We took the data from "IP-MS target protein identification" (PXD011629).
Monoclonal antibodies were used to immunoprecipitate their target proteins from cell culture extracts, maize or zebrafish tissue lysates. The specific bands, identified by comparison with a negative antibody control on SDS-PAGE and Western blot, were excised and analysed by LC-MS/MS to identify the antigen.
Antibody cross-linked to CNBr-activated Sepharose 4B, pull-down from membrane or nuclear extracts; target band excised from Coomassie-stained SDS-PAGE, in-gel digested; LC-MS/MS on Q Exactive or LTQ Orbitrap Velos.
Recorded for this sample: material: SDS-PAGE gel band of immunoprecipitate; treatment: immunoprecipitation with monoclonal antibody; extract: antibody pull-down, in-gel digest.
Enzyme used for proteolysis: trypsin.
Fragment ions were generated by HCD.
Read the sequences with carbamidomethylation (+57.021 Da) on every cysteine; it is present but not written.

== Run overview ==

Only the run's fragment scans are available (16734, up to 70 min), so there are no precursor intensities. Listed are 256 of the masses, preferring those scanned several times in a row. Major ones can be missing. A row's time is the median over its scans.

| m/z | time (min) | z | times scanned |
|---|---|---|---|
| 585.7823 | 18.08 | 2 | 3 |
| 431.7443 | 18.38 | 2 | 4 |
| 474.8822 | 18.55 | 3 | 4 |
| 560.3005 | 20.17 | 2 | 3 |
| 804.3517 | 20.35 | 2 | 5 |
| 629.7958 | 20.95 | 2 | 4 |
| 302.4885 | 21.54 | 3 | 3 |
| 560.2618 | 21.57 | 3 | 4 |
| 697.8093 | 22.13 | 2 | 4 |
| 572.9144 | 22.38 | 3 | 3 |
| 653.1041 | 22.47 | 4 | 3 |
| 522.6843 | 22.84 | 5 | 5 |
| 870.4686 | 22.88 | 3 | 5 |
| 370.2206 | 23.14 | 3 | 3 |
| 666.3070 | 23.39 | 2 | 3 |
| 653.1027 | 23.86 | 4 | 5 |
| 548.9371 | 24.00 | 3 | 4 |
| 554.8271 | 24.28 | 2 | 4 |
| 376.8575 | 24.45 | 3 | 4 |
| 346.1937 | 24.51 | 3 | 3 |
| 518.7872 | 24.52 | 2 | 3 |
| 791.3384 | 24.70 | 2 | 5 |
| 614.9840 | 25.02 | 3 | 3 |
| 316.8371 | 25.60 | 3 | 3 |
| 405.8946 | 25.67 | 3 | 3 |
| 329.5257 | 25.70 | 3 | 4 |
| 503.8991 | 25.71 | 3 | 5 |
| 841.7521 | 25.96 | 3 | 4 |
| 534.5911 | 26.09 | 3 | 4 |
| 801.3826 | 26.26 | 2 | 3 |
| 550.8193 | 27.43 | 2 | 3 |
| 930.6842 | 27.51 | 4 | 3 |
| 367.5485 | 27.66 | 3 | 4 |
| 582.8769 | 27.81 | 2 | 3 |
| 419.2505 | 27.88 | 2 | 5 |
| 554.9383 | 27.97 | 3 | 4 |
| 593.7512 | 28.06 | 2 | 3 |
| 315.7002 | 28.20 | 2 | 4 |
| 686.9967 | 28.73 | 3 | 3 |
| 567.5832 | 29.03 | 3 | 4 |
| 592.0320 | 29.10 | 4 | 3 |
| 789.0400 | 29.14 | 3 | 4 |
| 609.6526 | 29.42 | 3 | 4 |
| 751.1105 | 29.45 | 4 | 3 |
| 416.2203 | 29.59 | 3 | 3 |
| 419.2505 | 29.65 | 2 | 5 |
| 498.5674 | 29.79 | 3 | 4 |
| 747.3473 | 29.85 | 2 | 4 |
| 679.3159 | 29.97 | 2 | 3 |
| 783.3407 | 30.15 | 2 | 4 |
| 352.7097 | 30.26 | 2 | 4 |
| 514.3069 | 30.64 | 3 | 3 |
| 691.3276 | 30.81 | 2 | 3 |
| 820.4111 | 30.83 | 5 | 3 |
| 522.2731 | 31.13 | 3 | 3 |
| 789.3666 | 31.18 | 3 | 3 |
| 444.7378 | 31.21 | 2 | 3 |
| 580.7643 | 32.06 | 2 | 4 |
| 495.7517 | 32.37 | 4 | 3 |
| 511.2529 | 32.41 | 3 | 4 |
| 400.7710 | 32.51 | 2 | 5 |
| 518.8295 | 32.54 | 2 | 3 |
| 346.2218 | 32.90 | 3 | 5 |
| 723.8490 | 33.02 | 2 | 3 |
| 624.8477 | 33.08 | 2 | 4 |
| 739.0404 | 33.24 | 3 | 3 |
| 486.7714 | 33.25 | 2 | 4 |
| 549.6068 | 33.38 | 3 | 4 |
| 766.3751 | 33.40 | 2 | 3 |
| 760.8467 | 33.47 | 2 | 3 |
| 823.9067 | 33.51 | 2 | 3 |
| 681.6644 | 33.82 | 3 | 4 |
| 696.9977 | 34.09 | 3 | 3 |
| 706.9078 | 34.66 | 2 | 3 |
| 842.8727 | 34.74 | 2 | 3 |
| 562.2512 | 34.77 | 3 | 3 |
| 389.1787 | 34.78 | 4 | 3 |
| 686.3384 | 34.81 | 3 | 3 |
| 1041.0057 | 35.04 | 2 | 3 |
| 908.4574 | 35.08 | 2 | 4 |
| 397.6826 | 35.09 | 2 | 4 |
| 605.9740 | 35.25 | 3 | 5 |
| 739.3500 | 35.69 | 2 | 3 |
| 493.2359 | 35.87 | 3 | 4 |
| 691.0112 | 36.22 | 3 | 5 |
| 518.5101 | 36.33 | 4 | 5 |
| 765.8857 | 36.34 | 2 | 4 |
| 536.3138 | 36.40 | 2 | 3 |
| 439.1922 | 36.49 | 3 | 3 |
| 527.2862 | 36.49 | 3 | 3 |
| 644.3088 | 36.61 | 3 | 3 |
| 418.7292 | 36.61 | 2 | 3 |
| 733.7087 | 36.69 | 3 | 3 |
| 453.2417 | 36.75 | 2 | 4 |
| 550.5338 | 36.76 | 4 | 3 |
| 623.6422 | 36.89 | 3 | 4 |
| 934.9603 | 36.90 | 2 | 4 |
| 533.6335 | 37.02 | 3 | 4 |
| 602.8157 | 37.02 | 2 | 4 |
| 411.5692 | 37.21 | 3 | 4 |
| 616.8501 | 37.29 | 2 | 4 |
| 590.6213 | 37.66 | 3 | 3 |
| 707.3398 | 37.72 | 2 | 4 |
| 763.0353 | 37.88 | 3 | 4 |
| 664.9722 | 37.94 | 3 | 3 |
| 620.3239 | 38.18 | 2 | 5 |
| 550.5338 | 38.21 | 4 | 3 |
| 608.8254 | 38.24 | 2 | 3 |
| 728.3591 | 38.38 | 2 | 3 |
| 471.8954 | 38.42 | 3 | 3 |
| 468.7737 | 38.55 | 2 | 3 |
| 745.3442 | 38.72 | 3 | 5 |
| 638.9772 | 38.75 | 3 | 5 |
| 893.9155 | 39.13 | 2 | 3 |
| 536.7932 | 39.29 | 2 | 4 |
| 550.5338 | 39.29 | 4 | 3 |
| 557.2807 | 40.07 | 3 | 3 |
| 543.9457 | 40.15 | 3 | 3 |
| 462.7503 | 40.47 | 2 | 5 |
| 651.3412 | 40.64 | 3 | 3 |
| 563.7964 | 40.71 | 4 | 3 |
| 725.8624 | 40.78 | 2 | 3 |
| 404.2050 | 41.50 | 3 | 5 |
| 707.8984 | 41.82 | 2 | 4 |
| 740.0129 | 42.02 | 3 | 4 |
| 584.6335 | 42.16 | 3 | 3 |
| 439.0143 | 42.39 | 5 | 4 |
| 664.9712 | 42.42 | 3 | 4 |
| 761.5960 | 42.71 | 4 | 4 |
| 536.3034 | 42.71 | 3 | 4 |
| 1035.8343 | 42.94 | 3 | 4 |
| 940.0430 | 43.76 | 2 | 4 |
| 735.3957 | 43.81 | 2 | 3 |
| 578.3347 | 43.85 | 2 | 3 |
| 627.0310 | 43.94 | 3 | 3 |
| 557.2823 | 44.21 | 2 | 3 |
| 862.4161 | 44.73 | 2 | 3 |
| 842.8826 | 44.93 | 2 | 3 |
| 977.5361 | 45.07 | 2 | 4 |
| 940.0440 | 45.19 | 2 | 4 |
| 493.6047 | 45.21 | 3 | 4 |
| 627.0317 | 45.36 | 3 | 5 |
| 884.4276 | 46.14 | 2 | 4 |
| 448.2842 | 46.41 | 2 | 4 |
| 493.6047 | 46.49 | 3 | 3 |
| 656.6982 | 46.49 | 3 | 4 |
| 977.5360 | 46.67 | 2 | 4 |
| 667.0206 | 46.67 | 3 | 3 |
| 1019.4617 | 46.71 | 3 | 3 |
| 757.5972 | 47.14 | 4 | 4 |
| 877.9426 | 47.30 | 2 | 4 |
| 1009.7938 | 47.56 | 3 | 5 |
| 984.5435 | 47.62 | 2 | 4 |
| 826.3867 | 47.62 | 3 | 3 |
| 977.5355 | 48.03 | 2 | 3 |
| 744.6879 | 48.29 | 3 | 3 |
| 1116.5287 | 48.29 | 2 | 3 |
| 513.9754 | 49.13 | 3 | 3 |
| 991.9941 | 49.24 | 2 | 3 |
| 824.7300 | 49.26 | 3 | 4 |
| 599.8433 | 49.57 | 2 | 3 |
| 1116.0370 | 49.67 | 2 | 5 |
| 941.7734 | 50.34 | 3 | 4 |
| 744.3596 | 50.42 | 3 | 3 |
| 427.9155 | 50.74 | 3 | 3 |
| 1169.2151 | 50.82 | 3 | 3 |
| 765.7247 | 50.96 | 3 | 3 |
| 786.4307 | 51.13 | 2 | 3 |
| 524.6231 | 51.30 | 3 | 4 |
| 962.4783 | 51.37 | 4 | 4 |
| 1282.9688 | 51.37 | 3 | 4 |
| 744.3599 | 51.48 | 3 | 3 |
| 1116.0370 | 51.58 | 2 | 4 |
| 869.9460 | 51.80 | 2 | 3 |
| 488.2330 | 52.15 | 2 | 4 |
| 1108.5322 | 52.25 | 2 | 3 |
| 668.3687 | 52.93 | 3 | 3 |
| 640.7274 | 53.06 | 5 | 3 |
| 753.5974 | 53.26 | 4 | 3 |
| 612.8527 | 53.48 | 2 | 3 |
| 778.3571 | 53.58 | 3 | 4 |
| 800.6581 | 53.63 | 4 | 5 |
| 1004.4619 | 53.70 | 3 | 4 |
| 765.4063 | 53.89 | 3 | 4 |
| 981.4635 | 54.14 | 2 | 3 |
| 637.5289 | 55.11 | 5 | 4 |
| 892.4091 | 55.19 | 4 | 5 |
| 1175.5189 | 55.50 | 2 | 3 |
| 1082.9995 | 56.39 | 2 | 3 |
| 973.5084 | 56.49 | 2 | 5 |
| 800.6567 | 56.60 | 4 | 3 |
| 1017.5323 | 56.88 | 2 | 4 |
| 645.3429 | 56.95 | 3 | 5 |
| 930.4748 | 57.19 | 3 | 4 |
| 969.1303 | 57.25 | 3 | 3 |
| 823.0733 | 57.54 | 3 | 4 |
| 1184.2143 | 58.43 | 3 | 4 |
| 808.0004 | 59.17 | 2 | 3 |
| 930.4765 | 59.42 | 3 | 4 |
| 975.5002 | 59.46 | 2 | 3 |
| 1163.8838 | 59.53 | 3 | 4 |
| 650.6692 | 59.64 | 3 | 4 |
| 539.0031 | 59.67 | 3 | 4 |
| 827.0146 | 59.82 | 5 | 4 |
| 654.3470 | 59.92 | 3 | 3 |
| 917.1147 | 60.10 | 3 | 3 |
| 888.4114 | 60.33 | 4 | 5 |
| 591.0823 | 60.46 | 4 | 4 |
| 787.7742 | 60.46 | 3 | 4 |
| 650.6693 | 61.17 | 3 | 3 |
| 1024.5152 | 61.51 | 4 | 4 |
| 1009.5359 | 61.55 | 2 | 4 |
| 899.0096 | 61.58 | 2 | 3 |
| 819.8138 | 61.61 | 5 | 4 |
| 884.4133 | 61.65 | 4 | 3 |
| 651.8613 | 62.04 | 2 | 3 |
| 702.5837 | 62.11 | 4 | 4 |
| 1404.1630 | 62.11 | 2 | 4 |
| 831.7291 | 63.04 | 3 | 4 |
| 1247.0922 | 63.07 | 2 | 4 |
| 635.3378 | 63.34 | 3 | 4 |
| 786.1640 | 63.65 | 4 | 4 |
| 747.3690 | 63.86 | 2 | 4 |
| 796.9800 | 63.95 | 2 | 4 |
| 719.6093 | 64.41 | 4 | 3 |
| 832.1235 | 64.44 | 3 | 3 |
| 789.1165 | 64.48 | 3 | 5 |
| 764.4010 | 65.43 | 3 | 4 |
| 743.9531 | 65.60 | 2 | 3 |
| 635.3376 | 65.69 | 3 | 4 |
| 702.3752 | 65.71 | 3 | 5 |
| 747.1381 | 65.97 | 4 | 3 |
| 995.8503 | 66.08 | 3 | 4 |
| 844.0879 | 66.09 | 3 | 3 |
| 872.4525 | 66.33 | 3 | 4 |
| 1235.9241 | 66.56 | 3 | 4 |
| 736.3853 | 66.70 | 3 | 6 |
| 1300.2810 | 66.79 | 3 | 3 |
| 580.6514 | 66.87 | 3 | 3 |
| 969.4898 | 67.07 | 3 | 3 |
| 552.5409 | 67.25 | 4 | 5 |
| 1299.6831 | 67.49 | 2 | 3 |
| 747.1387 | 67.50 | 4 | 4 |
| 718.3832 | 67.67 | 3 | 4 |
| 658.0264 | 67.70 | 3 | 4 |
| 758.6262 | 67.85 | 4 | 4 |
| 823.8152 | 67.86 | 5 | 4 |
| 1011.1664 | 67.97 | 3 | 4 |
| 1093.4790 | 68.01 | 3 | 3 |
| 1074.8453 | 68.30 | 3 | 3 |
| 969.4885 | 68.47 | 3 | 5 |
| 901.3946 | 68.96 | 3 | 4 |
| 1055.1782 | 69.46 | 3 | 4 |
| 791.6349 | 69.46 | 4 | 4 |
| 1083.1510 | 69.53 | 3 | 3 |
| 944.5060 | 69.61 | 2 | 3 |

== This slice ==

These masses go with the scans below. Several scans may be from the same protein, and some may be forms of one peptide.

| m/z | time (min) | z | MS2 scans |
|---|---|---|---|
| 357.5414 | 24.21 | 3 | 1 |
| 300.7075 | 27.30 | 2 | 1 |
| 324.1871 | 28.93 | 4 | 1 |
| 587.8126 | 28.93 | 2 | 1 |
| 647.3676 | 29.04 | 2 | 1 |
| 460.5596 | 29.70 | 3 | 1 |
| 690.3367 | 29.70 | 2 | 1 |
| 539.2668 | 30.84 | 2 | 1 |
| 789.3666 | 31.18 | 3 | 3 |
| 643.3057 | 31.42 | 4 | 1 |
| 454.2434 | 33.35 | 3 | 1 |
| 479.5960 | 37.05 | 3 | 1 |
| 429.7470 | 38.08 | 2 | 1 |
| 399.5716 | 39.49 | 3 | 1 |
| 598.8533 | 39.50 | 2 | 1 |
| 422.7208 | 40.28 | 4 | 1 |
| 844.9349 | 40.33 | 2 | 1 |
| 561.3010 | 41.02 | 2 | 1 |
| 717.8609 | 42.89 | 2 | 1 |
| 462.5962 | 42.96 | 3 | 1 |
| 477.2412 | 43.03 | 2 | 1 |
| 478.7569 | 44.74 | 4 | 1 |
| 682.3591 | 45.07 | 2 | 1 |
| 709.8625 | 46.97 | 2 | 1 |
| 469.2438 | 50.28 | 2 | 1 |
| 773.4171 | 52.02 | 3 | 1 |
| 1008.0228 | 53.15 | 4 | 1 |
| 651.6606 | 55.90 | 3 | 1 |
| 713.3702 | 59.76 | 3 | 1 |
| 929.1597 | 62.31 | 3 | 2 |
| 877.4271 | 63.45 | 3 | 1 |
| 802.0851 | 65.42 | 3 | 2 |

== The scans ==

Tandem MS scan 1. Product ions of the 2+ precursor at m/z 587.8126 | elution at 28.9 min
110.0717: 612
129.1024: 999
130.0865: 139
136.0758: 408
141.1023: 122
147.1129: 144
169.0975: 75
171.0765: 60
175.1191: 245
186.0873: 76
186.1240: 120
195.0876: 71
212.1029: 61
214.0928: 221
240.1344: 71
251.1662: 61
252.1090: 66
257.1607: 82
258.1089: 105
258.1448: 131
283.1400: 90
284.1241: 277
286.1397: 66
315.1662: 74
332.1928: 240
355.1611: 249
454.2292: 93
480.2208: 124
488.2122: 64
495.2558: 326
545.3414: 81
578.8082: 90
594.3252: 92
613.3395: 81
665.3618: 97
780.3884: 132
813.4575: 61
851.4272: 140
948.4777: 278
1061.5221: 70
Peptide call: LSGGEETRLGR, 90%
Protein: Uncharacterized protein (A0A804Q5G2, Zea mays)
Assigned peaks: y1+ 175.1191, b3-H2O+ 240.1344, b3+ 258.1448, b4+ 315.1662, p-H2O++ 578.8082, y10+ 1061.5221

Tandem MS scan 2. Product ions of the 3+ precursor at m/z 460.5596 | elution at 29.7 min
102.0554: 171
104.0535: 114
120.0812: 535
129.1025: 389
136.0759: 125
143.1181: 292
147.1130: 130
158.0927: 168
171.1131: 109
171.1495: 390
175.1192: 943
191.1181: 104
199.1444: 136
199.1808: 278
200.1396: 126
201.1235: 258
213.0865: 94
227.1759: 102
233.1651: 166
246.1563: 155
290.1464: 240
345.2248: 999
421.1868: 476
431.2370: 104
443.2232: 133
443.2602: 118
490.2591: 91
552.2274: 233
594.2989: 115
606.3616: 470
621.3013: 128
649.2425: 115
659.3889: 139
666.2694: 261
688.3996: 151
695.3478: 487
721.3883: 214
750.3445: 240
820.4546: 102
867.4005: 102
Peptide call: KIIETENMMDR, 99%
Protein: Armadillo repeat-containing protein 8 (ARMC8, Q8IUR7, Homo sapiens)
Assigned peaks: imm E 102.0554, imm M 104.0535, y1-NH3+ 158.0927, y1+ 175.1192, y2+ 290.1464, y3+ 421.1868, y4+ 552.2274, y5-NH3+ 649.2425, y5+ 666.2694

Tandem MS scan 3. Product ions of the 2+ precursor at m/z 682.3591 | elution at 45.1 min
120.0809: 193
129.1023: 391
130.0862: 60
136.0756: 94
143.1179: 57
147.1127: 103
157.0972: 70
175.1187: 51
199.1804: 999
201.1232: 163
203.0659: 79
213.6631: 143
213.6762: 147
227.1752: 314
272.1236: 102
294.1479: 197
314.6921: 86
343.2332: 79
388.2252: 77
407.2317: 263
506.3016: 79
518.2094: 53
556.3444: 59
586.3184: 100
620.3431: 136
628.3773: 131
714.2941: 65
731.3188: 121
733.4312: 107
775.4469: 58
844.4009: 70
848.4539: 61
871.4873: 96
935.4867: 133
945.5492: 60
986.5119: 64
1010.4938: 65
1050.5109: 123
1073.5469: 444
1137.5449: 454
Peptide call: LLSDSDLNVLM[Oxidation]K, 99%
Protein: Armadillo repeat-containing protein 8 (ARMC8, Q8IUR7, Homo sapiens)
Assigned peaks: y1-H2O+ 129.1023, y1-NH3+ 130.0862, y1+ 147.1127, a2+ 199.1804, internal-LS 201.1232, internal-SD 203.0659, b2+ 227.1752, y2+ 294.1479, y3-CH4SO+ 343.2332, y3+ 407.2317, y4+ 506.3016, y5-CH4SO+ 556.3444, y5+ 620.3431, y6+ 733.4312, y7+ 848.4539, y8-CH4SO+ 871.4873, y8+ 935.4867, y9-CH4SO+ 986.5119, y9+ 1050.5109, y10-CH4SO+ 1073.5469, y10+ 1137.5449

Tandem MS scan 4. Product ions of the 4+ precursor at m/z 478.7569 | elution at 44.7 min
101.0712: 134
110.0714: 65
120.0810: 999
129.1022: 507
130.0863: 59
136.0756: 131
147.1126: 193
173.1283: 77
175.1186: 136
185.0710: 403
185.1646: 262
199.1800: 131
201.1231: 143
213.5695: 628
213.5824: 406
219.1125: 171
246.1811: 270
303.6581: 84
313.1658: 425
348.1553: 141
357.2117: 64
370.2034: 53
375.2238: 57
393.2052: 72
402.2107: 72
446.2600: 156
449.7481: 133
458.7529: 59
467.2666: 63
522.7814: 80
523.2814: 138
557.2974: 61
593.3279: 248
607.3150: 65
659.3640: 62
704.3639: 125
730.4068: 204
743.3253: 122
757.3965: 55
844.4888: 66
Peptide call: EKHAHSILQFQFAEVK, 99%
Protein: Leucine-rich repeat flightless-interacting protein 1 (LRRFIP1, Q32MZ4, Homo sapiens)
Assigned peaks: imm Q 101.0712, imm H 110.0714, imm F 120.0810, y1-H2O+ 129.1022, y1-NH3+ 130.0863, y1+ 147.1126, y2+ 246.1811, internal-FAE 348.1553, y3-H2O+ 357.2117, y3+ 375.2238, b7-H2O++ 393.2052, b7++ 402.2107, y4+ 446.2600, b8-H2O++ 449.7481, b8++ 458.7529, b9++ 522.7814, y5+ 593.3279, y6-NH3+ 704.3639

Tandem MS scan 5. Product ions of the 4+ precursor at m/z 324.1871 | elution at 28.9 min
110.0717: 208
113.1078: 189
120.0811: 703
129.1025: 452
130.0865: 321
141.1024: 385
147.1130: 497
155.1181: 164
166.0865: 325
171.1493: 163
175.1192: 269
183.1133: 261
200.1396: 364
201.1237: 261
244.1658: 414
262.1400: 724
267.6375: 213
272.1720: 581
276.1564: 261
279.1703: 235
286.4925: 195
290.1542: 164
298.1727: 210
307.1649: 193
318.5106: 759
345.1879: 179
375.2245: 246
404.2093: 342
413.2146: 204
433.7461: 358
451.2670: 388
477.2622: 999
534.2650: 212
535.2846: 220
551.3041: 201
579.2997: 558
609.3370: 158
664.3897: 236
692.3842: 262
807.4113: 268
Peptide call: NLLSTRPHIDK, 99%
Protein: Armadillo repeat-containing protein 8 (ARMC8, Q8IUR7, Homo sapiens)
Assigned peaks: imm H 110.0717, y1-H2O+ 129.1025, y1-NH3+ 130.0865, y1+ 147.1130, a2+ 200.1396, y2+ 262.1400, y8+++ 318.5106, internal-STR 345.1879, y3+ 375.2245, y7++ 433.7461, y8++ 477.2622, y5+ 609.3370

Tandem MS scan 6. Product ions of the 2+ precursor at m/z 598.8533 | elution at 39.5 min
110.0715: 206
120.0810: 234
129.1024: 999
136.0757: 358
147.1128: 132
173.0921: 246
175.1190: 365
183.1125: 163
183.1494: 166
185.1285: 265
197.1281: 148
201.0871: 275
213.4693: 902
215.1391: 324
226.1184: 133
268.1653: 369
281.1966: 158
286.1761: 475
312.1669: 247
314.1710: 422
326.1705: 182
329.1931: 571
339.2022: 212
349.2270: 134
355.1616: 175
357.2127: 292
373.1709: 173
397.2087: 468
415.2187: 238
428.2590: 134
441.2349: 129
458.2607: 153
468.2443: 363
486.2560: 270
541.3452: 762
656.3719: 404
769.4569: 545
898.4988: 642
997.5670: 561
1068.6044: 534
Peptide call: KAVELDLVPGR, 99%
Protein: Transcription initiation factor IIB (GTF2B, Q00403, Homo sapiens)
Assigned peaks: y1+ 175.1190, b2-NH3+ 183.1125, b3-H2O+ 281.1966, y3-NH3+ 312.1669, y3+ 329.1931, y4+ 428.2590, y8+ 898.4988, y9+ 997.5670, y10+ 1068.6044

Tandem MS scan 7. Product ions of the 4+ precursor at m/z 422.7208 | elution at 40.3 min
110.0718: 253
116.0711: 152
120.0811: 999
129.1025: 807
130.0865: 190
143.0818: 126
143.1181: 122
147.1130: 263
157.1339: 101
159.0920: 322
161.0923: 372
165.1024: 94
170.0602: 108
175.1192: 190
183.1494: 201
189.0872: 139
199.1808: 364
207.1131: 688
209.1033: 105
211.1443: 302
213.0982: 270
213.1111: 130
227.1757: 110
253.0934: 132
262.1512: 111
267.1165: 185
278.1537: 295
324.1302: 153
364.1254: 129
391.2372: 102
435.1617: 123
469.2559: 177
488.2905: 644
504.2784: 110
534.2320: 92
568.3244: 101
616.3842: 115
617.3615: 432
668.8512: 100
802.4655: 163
Peptide call: TSFQDHAVWKPLMK, 99%
Protein: Armadillo repeat-containing protein 8 (ARMC8, Q8IUR7, Homo sapiens)
Assigned peaks: imm H 110.0718, imm F 120.0811, y1-H2O+ 129.1025, y1-NH3+ 130.0865, y1+ 147.1130, imm W 159.0920, a2+ 161.0923, internal-PL-CO 183.1494, b2+ 189.0872, internal-HA 209.1033, internal-PL 211.1443, internal-DH 253.0934, y2+ 278.1537, internal-DHA 324.1302, y3+ 391.2372, y4+ 488.2905, y5+ 616.3842, y6+ 802.4655

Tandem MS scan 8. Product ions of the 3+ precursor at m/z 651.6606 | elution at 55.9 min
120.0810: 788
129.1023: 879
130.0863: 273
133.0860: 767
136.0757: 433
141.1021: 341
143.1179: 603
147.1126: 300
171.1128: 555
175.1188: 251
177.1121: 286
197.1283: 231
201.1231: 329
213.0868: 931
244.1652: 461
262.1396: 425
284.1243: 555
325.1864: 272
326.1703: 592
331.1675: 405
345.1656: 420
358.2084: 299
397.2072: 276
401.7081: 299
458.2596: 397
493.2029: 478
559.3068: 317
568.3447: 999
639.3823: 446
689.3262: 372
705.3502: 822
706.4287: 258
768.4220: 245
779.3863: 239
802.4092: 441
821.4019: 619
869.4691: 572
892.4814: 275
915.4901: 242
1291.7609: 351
Peptide call: APDLFPTDFKFDTPVDK, 99%
Protein: Transcription initiation factor IIB (GTF2B, Q00403, Homo sapiens)
Assigned peaks: imm F 120.0810, y1-H2O+ 129.1023, y1-NH3+ 130.0863, a2+ 141.1021, y1+ 147.1126, y2+ 262.1396, b3+ 284.1243, internal-PDL 326.1703, b4+ 397.2072, y4+ 458.2596, y5+ 559.3068, b12-NH3++ 689.3262, y12++ 705.3502, y7+ 821.4019

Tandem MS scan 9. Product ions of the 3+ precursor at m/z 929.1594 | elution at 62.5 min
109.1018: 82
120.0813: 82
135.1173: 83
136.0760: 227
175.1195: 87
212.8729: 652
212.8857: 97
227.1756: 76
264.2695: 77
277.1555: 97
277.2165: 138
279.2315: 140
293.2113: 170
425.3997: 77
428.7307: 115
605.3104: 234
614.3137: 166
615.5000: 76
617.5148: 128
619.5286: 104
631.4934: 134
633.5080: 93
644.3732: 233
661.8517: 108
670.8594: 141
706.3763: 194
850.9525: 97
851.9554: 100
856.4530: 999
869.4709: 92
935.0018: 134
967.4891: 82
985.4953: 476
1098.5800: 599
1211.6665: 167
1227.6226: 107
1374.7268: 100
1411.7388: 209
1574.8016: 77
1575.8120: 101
Peptide call: LLEERVEGAETLAYLIEPDVELQR, 90%
Protein: Armadillo repeat-containing protein 8 (ARMC8, Q8IUR7, Homo sapiens)
Assigned peaks: imm Y 136.0760, y1+ 175.1195, b2+ 227.1756, internal-YL 277.1555, y7++ 428.7307, b11-H2O++ 605.3104, b11++ 614.3137, y5+ 644.3732, b12-H2O++ 661.8517, b12++ 670.8594, b13++ 706.3763, y7+ 856.4530, b7+ 869.4709, y8-H2O+ 967.4891, y8+ 985.4953, y9+ 1098.5800, y10+ 1211.6665, b11+ 1227.6226, y11+ 1374.7268, b13+ 1411.7388, b14+ 1574.8016, b14+ 13C 1575.8120

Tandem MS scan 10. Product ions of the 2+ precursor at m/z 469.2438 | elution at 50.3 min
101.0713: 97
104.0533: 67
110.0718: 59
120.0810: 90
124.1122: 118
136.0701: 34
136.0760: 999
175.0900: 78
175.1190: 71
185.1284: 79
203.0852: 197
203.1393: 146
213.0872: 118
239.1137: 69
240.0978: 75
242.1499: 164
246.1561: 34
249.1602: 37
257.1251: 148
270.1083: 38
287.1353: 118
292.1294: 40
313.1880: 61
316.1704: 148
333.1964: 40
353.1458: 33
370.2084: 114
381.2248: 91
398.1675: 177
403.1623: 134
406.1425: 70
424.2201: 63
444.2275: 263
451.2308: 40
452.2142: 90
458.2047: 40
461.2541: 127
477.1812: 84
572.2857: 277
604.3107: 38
Peptide call: MALQQYLA, 99%
Protein: Armadillo repeat-containing protein 8 (ARMC8, Q8IUR7, Homo sapiens)
Assigned peaks: imm Q 101.0713, imm M 104.0533, imm Y 136.0760, a2+ 175.0900, y2-H2O+ 185.1284, b2+ 203.0852, y2+ 203.1393, internal-LQ 242.1499, internal-QQ 257.1251, internal-QY 292.1294, internal-ALQ 313.1880, b3+ 316.1704, internal-LQQ 370.2084, b4+ 444.2275, b5+ 572.2857

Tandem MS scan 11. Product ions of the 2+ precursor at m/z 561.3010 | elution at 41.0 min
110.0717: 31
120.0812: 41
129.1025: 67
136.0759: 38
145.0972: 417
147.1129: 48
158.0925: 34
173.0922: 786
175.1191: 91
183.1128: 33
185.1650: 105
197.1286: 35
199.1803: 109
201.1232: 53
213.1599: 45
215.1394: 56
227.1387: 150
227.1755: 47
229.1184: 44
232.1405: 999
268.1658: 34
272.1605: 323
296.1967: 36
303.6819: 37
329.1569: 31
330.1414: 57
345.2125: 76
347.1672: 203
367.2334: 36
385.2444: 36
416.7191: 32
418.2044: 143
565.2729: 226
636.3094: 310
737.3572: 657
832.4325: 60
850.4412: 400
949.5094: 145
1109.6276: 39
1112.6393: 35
Peptide call: ITGKEVFDGR, 95%
Protein: Enolase 4 (eno4, Q08BC6, Danio rerio)
Assigned peaks: imm F 120.0812, y1-NH3+ 158.0925, y1+ 175.1191, b2-H2O+ 197.1286, b2+ 215.1394, y2+ 232.1405, b3+ 272.1605, y3-H2O+ 329.1569, y3-NH3+ 330.1414, y3+ 347.1672, y7-H2O++ 416.7191, y7-H2O+ 832.4325, y7+ 850.4412

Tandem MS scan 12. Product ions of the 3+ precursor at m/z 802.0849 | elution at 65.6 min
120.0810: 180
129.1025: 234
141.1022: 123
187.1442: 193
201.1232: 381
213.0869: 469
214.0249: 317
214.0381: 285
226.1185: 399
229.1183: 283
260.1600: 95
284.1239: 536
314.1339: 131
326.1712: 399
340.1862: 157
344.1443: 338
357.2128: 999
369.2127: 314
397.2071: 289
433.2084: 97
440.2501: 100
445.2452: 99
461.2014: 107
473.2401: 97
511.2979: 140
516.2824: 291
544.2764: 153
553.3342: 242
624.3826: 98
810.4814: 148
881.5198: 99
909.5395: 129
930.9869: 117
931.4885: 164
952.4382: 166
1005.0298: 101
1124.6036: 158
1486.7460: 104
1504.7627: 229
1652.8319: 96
Against scan 8, the neutral mass is about 451.27 Da heavier. The peaks in common include scan 8's b3+ and b4+. Moved by the same mass, divided by the ion's charge: scan 8's y4+ to 909.5395 (y8+ here), y12++ to 930.9869 (y16++ here).
Peptide call: APDLFPTDFKFDTPVDKLPQL, 90%
Protein: Transcription initiation factor IIB (GTF2B, Q00403, Homo sapiens)
Assigned peaks: imm F 120.0810, a2+ 141.1022, y2+ 260.1600, b3+ 284.1239, internal-PTD 314.1339, internal-PDL 326.1712, y3-NH3+ 340.1862, y3+ 357.2128, a4+ 369.2127, b4+ 397.2071, internal-PVDK 440.2501, internal-FPTD 461.2014, internal-PDLF 473.2401, a5+ 516.2824, b5+ 544.2764, internal-PVDKL 553.3342, y8+ 909.5395, y16++ 930.9869, y16++ 13C 931.4885

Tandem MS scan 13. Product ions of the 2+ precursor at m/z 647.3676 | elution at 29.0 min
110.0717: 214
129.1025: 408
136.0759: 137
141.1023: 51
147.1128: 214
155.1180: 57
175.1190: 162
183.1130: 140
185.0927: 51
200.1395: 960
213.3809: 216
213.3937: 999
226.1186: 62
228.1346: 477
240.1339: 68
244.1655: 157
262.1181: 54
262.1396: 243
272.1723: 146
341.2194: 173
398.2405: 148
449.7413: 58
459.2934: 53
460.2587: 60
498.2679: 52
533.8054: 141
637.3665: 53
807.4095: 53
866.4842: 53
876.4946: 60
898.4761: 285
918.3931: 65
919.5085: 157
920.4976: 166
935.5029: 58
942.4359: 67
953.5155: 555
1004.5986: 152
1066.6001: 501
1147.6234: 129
Peptide call: NLLSTRPHIDK, 99%
Protein: Armadillo repeat-containing protein 8 (ARMC8, Q8IUR7, Homo sapiens)
Assigned peaks: imm H 110.0717, y1-H2O+ 129.1025, y1+ 147.1128, a2+ 200.1395, b2+ 228.1346, y2+ 262.1396, b3+ 341.2194, b8++ 460.2587, y9++ 533.8054, y7+ 866.4842, b8+ 919.5085, y8-H2O+ 935.5029, y8+ 953.5155, y9+ 1066.6001, b10+ 1147.6234

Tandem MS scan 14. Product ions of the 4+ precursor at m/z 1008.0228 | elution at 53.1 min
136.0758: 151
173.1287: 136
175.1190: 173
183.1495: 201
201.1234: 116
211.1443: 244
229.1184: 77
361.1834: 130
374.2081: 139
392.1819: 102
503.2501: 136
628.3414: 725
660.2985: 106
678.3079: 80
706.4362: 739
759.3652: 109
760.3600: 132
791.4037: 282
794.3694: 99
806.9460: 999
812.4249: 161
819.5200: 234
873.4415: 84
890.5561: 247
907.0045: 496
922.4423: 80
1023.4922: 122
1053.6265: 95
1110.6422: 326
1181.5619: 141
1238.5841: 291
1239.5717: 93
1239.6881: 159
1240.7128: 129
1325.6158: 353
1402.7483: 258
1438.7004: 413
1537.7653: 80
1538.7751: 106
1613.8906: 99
Peptide call: unassigned

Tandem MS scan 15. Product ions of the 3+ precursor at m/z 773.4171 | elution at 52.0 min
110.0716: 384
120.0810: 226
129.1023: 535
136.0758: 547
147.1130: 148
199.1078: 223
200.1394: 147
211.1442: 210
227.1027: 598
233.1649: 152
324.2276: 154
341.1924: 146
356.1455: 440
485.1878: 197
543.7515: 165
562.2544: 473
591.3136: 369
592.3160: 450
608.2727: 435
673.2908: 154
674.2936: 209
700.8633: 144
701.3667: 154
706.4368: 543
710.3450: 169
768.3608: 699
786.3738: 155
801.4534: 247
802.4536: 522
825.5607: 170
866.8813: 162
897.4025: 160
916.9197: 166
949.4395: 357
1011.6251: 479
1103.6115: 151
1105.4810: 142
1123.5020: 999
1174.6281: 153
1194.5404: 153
Peptide call: FLKPLLIGELAPEEPSQDHGK, 90%
Protein: Acyl-CoA 6-desaturase (FADS2, O95864, Homo sapiens)
Assigned peaks: imm H 110.0716, imm F 120.0810, y1-H2O+ 129.1023, y1+ 147.1130, a2+ 233.1649, internal-PLL 324.2276, y3+ 341.1924, internal-PEE 356.1455, y10++ 562.2544, y7+ 768.3608, b7+ 825.5607, y8+ 897.4025, b9+ 1011.6251, y10+ 1123.5020, y11+ 1194.5404
Looks chimeric with: TREGNDLYHEMIESGVINLK/3 at m/z 773.39, with b6+ 673.2908, b7+ 786.3738, b8+ 949.4395, y10+ 1103.6115

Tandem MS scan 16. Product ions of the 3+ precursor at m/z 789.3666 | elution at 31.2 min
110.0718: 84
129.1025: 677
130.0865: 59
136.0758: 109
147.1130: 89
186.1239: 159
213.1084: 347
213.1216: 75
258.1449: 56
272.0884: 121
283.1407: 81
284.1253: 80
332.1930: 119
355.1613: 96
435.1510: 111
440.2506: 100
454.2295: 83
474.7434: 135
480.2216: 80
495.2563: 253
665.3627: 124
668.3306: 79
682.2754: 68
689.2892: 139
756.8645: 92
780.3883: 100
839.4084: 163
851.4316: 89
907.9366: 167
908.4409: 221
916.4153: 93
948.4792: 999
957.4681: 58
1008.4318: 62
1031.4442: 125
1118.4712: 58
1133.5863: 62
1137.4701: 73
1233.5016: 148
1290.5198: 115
Peptide call: KKMAATLEM[Oxidation]LCCYCPAQFK, 35%; or KKM[Oxidation]AATLEMLCCYCPAQFK, 25%; or other, 40%
The doubt is over which residue is modified.
Protein: Casein kinase I (A0A804UJC1, Zea mays), if the peptide is right
Assigned peaks (best match): b2++ 129.1025, y1-NH3+ 130.0865, imm Y 136.0758, y1+ 147.1130, b10+ 1133.5863, y9+ 1233.5016

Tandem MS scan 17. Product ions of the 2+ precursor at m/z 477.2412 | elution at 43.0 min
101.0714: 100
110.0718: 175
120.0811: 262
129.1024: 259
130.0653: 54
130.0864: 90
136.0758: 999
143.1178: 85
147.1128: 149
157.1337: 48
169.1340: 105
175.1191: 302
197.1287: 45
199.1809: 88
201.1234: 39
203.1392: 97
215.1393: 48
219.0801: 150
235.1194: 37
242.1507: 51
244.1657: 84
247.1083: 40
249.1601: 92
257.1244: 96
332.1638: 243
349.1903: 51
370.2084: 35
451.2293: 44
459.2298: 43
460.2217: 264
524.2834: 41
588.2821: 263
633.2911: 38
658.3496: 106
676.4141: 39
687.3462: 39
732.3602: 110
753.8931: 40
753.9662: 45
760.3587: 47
Relative to scan 10, the neutral mass is about 15.99 Da heavier. Shared peaks include scan 10's y2+. Shifted by that mass: scan 10's b2+ to 219.0801, b3+ to 332.1638, b4+ to 460.2217, b5+ to 588.2821.
Peptide call: M[Oxidation]ALQQYLA, 99%
Protein: Armadillo repeat-containing protein 8 (ARMC8, Q8IUR7, Homo sapiens)
Assigned peaks: imm Q 101.0714, imm Y 136.0758, y2+ 203.1392, b2+ 219.0801, internal-LQ 242.1507, internal-QQ 257.1244, b3+ 332.1638, internal-LQQ 370.2084, b4+ 460.2217, b5-CH4SO+ 524.2834, b5+ 588.2821, b6-CH4SO+ 687.3462

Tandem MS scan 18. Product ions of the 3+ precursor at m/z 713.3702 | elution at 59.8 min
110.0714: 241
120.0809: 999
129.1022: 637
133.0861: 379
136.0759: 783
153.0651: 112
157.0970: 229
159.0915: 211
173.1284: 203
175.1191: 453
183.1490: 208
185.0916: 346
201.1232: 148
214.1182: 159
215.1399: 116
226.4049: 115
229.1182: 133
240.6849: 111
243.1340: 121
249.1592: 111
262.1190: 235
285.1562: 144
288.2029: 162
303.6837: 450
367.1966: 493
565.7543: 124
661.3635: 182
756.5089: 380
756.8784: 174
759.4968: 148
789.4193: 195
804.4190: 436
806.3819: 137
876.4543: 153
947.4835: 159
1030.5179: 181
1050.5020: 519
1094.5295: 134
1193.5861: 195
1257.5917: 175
Peptide call: SPISVAAAAIYM[Oxidation]ASQASAEKR, 90%
Protein: Transcription initiation factor IIB (GTF2B, Q00403, Homo sapiens)
Assigned peaks: imm Y 136.0759, a2+ 157.0970, y1+ 175.1191, b2+ 185.0916, internal-AAA 214.1182, internal-AAAA 285.1562, b4-H2O+ 367.1966, y6+ 661.3635, y14++ 756.8784, y7+ 789.4193, y8+ 876.4543, y9+ 947.4835, y10+ 1094.5295, y11-CH4SO+ 1193.5861, y11+ 1257.5917

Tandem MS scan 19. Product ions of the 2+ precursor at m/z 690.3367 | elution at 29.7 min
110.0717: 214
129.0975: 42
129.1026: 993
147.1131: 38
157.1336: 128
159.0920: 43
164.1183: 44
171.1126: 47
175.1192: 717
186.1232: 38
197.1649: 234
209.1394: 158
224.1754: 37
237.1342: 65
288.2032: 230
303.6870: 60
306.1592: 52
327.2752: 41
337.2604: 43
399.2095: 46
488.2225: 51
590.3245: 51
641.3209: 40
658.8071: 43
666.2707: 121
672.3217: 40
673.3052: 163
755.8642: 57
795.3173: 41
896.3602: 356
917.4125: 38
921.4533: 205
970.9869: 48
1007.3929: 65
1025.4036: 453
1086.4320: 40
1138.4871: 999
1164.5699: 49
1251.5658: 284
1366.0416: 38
Peptide call: KIIETENMMDR, 99%
Protein: Armadillo repeat-containing protein 8 (ARMC8, Q8IUR7, Homo sapiens)
Assigned peaks: y1+ 175.1192, b2-H2O+ 224.1754, a3+ 327.2752, b3-H2O+ 337.2604, y5+ 666.2707, y6+ 795.3173, y7+ 896.3602, y8-H2O+ 1007.3929, y8+ 1025.4036, y9+ 1138.4871, y10+ 1251.5658

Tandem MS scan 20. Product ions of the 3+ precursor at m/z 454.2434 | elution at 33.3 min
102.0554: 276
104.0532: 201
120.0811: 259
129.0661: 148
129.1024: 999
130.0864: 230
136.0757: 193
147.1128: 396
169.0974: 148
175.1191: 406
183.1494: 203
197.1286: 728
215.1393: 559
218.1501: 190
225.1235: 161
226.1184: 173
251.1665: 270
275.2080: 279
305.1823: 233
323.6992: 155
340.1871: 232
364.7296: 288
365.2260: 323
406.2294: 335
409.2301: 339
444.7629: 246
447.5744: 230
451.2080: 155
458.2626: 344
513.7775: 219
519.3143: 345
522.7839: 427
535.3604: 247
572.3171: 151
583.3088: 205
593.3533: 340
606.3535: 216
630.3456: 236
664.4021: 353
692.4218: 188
Peptide call: DKPIEMQLTSAK, 99%
Protein: Armadillo repeat-containing protein 8 (ARMC8, Q8IUR7, Homo sapiens)
Assigned peaks: imm E 102.0554, imm M 104.0532, y1-H2O+ 129.1024, y1-NH3+ 130.0864, y1+ 147.1128, y2+ 218.1501, b2-H2O+ 226.1184, y3+ 305.1823, internal-PIE 340.1871, y4+ 406.2294, y5+ 519.3143, b5+ 583.3088, y6-NH3+ 630.3456

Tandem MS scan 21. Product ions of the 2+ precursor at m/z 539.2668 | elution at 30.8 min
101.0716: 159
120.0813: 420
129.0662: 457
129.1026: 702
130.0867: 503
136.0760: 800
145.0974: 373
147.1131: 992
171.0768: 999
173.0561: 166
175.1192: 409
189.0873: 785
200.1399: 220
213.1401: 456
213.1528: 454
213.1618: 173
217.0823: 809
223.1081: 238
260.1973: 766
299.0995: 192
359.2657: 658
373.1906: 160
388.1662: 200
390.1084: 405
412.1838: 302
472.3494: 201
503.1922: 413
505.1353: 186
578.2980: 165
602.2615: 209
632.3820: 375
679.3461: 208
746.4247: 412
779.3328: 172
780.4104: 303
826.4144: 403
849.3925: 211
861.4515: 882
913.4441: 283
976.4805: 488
Peptide call: TDDNCIVLK, 99%
Protein: Armadillo repeat-containing protein 8 (ARMC8, Q8IUR7, Homo sapiens)
Assigned peaks: y1-H2O+ 129.1026, y1-NH3+ 130.0867, y1+ 147.1131, a2+ 189.0873, internal-IV 213.1618, b2+ 217.0823, y2+ 260.1973, y3+ 359.2657, internal-CIV 373.1906, internal-NCI 388.1662, internal-DNC 390.1084, y4+ 472.3494, internal-DNCI 503.1922, internal-DDNC 505.1353, y5+ 632.3820, y6+ 746.4247, y7+ 861.4515, y8+ 976.4805

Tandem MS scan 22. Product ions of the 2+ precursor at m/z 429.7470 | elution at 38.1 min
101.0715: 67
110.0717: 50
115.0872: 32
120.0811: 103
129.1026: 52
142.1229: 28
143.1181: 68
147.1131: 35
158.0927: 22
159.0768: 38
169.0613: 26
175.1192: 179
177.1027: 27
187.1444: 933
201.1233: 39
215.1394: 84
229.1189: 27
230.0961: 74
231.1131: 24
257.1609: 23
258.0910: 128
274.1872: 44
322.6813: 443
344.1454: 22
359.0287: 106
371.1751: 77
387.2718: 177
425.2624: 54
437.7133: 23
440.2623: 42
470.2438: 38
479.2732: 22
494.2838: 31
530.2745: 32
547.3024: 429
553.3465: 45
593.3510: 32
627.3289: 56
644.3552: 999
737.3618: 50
Peptide call: TLPCLVR, 99%
Protein: Armadillo repeat-containing protein 8 (ARMC8, Q8IUR7, Homo sapiens)
Assigned peaks: y1-NH3+ 158.0927, y1+ 175.1192, a2+ 187.1444, b2+ 215.1394, internal-PC-CO 230.0961, y2-NH3+ 257.1609, internal-PC 258.0910, y2+ 274.1872, y5++ 322.6813, internal-LPC 371.1751, y3+ 387.2718, internal-PCLV 470.2438, y4-NH3+ 530.2745, y4+ 547.3024, y5-NH3+ 627.3289, y5+ 644.3552

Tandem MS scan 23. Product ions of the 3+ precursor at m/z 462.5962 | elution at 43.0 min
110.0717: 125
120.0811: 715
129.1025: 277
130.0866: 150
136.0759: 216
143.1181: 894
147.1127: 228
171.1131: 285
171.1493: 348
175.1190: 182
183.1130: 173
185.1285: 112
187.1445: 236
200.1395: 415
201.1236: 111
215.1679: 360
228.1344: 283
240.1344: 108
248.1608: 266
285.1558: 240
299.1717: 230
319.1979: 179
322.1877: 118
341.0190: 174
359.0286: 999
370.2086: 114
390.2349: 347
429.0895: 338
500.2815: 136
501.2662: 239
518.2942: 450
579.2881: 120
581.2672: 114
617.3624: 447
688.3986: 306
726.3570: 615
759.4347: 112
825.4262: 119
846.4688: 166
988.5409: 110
Peptide call: GLNIAASAAVQAATK, 99%
Protein: Receptor expression-enhancing protein 4 (REEP4, Q9H6H4, Homo sapiens)
Assigned peaks: y1-H2O+ 129.1025, y1-NH3+ 130.0866, a2+ 143.1181, y1+ 147.1127, b2+ 171.1131, internal-IA 185.1285, internal-LN-CO 200.1395, internal-LN 228.1344, y2+ 248.1608, b3+ 285.1558, internal-NIA 299.1717, y3+ 319.1979, internal-NIAA 370.2086, y4+ 390.2349, y5-H2O+ 500.2815, y5-NH3+ 501.2662, y5+ 518.2942, y6+ 617.3624, y7+ 688.3986, y8+ 759.4347, y9+ 846.4688, y11+ 988.5409

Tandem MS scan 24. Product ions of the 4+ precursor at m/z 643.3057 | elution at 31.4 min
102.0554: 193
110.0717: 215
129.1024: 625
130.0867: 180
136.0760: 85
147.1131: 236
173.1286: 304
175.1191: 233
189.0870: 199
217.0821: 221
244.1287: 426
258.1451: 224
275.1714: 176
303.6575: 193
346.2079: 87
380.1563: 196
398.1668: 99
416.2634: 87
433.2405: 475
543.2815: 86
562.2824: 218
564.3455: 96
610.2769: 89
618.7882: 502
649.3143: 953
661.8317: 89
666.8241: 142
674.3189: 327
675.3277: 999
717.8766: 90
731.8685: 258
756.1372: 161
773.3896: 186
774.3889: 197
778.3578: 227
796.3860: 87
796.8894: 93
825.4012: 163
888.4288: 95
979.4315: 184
Peptide call: GMLHEEKPGEQILEGGSESESAQK, 99%
Protein: Transport and Golgi organization protein 1 homolog (MIA3, Q5JRA6, Homo sapiens)
Assigned peaks: imm E 102.0554, imm H 110.0717, y1-H2O+ 129.1024, y1-NH3+ 130.0867, y1+ 147.1131, internal-SE-CO 189.0870, internal-SE 217.0821, y2-NH3+ 258.1451, y2+ 275.1714, y3+ 346.2079, y4+ 433.2405, y5+ 562.2824, b11-NH3++ 610.2769, b11++ 618.7882, y6+ 649.3143, b12++ 675.3277, b13++ 731.8685, y7+ 778.3578, b14++ 796.3860, b14++ 13C 796.8894, y10+ 979.4315

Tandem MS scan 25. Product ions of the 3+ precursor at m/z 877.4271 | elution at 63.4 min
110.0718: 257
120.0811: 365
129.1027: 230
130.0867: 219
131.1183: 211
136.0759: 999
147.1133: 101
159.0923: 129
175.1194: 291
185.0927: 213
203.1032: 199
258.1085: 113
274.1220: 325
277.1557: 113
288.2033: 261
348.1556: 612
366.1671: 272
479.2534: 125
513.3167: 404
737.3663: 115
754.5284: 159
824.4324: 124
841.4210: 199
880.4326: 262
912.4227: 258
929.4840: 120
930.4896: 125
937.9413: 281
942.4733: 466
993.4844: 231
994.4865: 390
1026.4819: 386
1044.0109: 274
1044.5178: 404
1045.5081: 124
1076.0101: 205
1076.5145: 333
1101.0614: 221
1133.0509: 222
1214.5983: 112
Peptide call: unassigned

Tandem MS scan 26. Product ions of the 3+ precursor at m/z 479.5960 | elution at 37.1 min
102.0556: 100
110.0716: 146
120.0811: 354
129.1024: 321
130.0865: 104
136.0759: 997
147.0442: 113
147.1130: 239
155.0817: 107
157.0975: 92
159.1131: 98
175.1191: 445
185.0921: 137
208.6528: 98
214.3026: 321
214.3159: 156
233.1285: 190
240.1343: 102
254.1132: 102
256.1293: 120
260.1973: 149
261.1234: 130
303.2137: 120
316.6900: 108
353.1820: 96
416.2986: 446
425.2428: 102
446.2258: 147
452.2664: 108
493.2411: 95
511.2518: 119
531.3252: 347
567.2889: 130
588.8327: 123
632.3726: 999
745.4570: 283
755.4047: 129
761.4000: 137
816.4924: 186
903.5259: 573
Peptide call: YPSSVSAITDIKR, 99%
Protein: Armadillo repeat-containing protein 8 (ARMC8, Q8IUR7, Homo sapiens)
Assigned peaks: imm Y 136.0759, internal-PS-CO 157.0975, y1+ 175.1191, internal-PS 185.0921, y3++ 208.6528, a2+ 233.1285, b2+ 261.1234, y2+ 303.2137, y5++ 316.6900, y3+ 416.2986, y12+++ 425.2428, y8++ 452.2664, y4+ 531.3252, y11++ 588.8327, y5+ 632.3726, y6+ 745.4570, y7+ 816.4924, y8+ 903.5259

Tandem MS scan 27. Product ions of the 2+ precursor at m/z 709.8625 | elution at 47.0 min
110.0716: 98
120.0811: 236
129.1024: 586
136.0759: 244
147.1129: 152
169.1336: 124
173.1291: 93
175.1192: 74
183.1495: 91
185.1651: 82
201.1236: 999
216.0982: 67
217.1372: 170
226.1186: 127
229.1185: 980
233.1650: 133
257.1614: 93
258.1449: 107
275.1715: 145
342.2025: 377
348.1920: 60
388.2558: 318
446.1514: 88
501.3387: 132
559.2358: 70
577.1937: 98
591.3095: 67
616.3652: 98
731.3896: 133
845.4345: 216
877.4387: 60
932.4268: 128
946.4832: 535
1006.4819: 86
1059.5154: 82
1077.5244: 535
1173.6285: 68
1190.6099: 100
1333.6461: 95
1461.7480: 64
Peptide call: DLIMTNDDILQK, 99%
Protein: Armadillo repeat-containing protein 8 (ARMC8, Q8IUR7, Homo sapiens)
Assigned peaks: y1-H2O+ 129.1024, y1+ 147.1129, a2+ 201.1236, internal-TN 216.0982, b2+ 229.1185, y2-H2O+ 257.1614, y2-NH3+ 258.1449, y2+ 275.1715, b3+ 342.2025, y3+ 388.2558, internal-TNDD 446.1514, y4+ 501.3387, y5+ 616.3652, y6+ 731.3896, y7+ 845.4345, y8+ 946.4832, y9-H2O+ 1059.5154, y9+ 1077.5244, y10+ 1190.6099

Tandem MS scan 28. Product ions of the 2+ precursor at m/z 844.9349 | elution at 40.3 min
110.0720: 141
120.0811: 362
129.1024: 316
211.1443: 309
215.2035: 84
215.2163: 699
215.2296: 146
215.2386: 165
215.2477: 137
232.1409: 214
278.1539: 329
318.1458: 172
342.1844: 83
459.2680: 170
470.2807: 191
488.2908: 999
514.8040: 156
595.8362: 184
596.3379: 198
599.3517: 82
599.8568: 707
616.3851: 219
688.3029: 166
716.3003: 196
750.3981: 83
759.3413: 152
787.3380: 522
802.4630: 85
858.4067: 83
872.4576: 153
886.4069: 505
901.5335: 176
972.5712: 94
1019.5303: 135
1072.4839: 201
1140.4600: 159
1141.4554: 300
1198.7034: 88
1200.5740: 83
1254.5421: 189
Peptide call: TSFQDHAVWKPLMK as its M+1 isotope, 99%
Protein: Armadillo repeat-containing protein 8 (ARMC8, Q8IUR7, Homo sapiens)
Assigned peaks: imm H 110.0720, imm F 120.0811, y1-H2O+ 129.1024, internal-PL 211.1443, y2+ 278.1539, b3-H2O+ 318.1458, internal-PLM 342.1844, y4-H2O+ 470.2807, y4+ 488.2908, y5+ 616.3851, a6+ 688.3029, b6+ 716.3003, y12++ 750.3981, a7+ 759.3413, b7+ 787.3380, y6+ 802.4630, a8+ 858.4067, b8+ 886.4069, y7+ 901.5335, y8+ 972.5712, b9+ 1072.4839, b10+ 1200.5740

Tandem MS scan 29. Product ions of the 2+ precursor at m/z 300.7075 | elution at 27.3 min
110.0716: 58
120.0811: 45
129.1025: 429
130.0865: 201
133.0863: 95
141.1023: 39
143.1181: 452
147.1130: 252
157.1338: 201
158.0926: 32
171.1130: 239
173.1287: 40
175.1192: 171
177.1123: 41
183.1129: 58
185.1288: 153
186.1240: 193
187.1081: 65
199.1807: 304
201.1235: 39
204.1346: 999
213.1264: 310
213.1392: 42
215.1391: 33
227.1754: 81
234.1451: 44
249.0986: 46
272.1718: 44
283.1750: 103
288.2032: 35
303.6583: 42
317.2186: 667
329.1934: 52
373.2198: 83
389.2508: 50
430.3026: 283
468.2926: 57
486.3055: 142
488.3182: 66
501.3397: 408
Peptide call: unassigned

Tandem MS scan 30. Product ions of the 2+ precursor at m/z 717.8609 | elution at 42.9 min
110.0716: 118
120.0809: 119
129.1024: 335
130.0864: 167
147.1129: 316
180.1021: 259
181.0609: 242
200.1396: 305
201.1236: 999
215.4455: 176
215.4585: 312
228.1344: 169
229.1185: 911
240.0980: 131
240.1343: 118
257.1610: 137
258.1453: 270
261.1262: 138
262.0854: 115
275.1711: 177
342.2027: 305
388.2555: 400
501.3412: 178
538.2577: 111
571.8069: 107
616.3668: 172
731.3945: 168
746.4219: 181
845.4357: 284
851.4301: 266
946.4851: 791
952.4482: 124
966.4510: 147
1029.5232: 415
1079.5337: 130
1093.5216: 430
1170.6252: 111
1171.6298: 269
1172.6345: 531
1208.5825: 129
Relative to scan 27, the neutral mass is about 16.00 Da heavier. Recurring here: scan 27's y1+, y2+, y3+, y4+, y5+, y6+, y7+ and y8+. Shifted by that mass: scan 27's y9+ to 1093.5216.
Peptide call: DLIM[Oxidation]TNDDILQK, 99%
Protein: Armadillo repeat-containing protein 8 (ARMC8, Q8IUR7, Homo sapiens)
Assigned peaks: y1-H2O+ 129.1024, y1-NH3+ 130.0864, y1+ 147.1129, a2+ 201.1236, b2+ 229.1185, y2-H2O+ 257.1610, y2-NH3+ 258.1453, internal-IM[Oxidation] 261.1262, y2+ 275.1711, b3+ 342.2027, y3+ 388.2555, y4+ 501.3412, y9-H2O++ 538.2577, y5+ 616.3668, y6+ 731.3945, y7+ 845.4357, y8+ 946.4851, y9-CH4SO+ 1029.5232, y9+ 1093.5216
Looks chimeric with: NIEIDSPYEISR/2 at m/z 718.36, with b2+ 228.1344, y7+ 851.4301, y8+ 966.4510, y9+ 1079.5337, y10+ 1208.5825

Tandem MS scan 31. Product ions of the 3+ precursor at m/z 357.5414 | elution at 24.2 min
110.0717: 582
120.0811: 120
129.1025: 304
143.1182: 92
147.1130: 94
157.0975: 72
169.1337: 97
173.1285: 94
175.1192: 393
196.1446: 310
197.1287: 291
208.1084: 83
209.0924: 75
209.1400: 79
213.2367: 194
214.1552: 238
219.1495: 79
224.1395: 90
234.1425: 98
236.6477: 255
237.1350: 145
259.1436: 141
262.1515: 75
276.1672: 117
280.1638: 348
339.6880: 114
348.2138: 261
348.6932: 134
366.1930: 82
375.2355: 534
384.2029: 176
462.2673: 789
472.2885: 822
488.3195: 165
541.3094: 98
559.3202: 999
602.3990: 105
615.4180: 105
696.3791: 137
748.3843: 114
Peptide call: KFVHPSLSR, 99%
Protein: Receptor expression-enhancing protein 4 (REEP4, Q9H6H4, Homo sapiens)
Assigned peaks: imm H 110.0717, imm F 120.0811, y1+ 175.1192, internal-VH-CO 209.1400, internal-VH 237.1350, b2-NH3+ 259.1436, y2+ 262.1515, b2+ 276.1672, y5++ 280.1638, b6-H2O++ 339.6880, b6++ 348.6932, b3+ 375.2355, internal-FVH 384.2029, y4+ 462.2673, y5-H2O+ 541.3094, y5+ 559.3202, b6+ 696.3791

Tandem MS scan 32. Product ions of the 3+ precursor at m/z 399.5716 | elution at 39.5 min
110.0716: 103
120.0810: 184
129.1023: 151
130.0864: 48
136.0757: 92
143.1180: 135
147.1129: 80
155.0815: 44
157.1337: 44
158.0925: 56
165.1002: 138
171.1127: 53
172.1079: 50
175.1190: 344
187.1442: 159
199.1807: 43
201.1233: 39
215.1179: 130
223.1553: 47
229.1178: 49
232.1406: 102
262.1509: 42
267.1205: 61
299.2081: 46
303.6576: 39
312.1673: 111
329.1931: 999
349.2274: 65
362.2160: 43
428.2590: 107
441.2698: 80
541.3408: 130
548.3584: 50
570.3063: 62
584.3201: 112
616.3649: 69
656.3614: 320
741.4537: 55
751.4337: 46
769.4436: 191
Same neutral mass as scan 6, at another charge and at about the same time. Recurring here: scan 6's y1+, y3+ and y4+.
Peptide call: KAVELDLVPGR, 99%
Protein: Transcription initiation factor IIB (GTF2B, Q00403, Homo sapiens)
Assigned peaks: internal-AV-CO 143.1180, internal-PG 155.0815, y1-NH3+ 158.0925, y3++ 165.1002, internal-AV 171.1127, y1+ 175.1190, internal-VE-CO 201.1233, internal-VE 229.1178, y2+ 232.1406, b3+ 299.2081, y3-NH3+ 312.1673, y3+ 329.1931, y4+ 428.2590, internal-LDLV 441.2698, b6+ 656.3614, a7+ 741.4537, b7-H2O+ 751.4337, b7+ 769.4436

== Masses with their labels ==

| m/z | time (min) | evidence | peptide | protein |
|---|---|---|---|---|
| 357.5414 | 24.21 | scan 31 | KFVHPSLSR | REEP4 |
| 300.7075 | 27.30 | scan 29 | not assigned | - |
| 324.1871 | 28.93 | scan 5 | NLLSTRPHIDK | ARMC8 |
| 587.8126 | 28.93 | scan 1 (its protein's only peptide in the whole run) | LSGGEETRLGR | Uncharacterized protein (A0A804Q5G2) (rests on one peptide) |
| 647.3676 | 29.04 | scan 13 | NLLSTRPHIDK | ARMC8 |
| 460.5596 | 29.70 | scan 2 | KIIETENMMDR | ARMC8 |
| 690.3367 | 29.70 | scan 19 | KIIETENMMDR | ARMC8 |
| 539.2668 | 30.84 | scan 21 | TDDNCIVLK | ARMC8 |
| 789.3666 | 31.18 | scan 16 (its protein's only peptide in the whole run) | KKMAATLEM[Oxidation]LCCYCPAQFK (only a guess) | Casein kinase I (A0A804UJC1), if the peptide is right (rests on one peptide) |
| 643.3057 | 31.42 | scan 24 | GMLHEEKPGEQILEGGSESESAQK | MIA3 |
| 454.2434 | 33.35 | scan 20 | DKPIEMQLTSAK | ARMC8 |
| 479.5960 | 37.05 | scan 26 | YPSSVSAITDIKR | ARMC8 |
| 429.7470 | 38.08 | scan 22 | TLPCLVR | ARMC8 |
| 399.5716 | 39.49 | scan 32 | KAVELDLVPGR | GTF2B |
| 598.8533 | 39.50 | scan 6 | KAVELDLVPGR | GTF2B |
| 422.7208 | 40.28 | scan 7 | TSFQDHAVWKPLMK | ARMC8 |
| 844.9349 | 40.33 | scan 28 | TSFQDHAVWKPLMK as its M+1 isotope | ARMC8 |
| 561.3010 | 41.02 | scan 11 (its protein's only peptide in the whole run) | ITGKEVFDGR | eno4 (rests on one peptide) |
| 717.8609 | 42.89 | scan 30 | DLIM[Oxidation]TNDDILQK | ARMC8 |
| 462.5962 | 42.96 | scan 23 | GLNIAASAAVQAATK | REEP4 |
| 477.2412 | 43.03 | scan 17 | M[Oxidation]ALQQYLA | ARMC8 |
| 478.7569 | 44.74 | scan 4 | EKHAHSILQFQFAEVK | LRRFIP1 |
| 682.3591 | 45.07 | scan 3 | LLSDSDLNVLM[Oxidation]K | ARMC8 |
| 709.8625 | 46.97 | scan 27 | DLIMTNDDILQK | ARMC8 |
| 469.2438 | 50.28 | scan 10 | MALQQYLA | ARMC8 |
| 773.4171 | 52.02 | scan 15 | FLKPLLIGELAPEEPSQDHGK | FADS2 |
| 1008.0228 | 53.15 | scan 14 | not assigned | - |
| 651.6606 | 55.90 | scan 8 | APDLFPTDFKFDTPVDK | GTF2B |
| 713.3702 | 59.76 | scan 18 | SPISVAAAAIYM[Oxidation]ASQASAEKR | GTF2B |
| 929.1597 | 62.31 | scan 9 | LLEERVEGAETLAYLIEPDVELQR | ARMC8 |
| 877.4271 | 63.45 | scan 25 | not assigned | - |
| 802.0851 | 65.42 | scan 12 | APDLFPTDFKFDTPVDKLPQL | GTF2B |

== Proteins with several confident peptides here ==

- Scans 2, 3, 5, 7, 9, 10, 13, 17, 19, 20, 21, 22, 26, 27, 28 and 30: 11 peptides of Armadillo repeat-containing protein 8 (ARMC8, Q8IUR7, Homo sapiens). These scans cover residues 247-258, 271-286, 293-316, 334-346, 378-388, 420-433, 519-530, 537-547, 591-602 and 666-673 of its 673 residues.
- Scans 6, 8, 12, 18 and 32: 4 peptides of Transcription initiation factor IIB (GTF2B, Q00403, Homo sapiens). These scans cover residues 238-269 and 296-316 of its 316 residues.
- Scans 23 and 31: 2 peptides of Receptor expression-enhancing protein 4 (REEP4, Q9H6H4, Homo sapiens). These scans cover residues 90-98 and 125-139 of its 257 residues.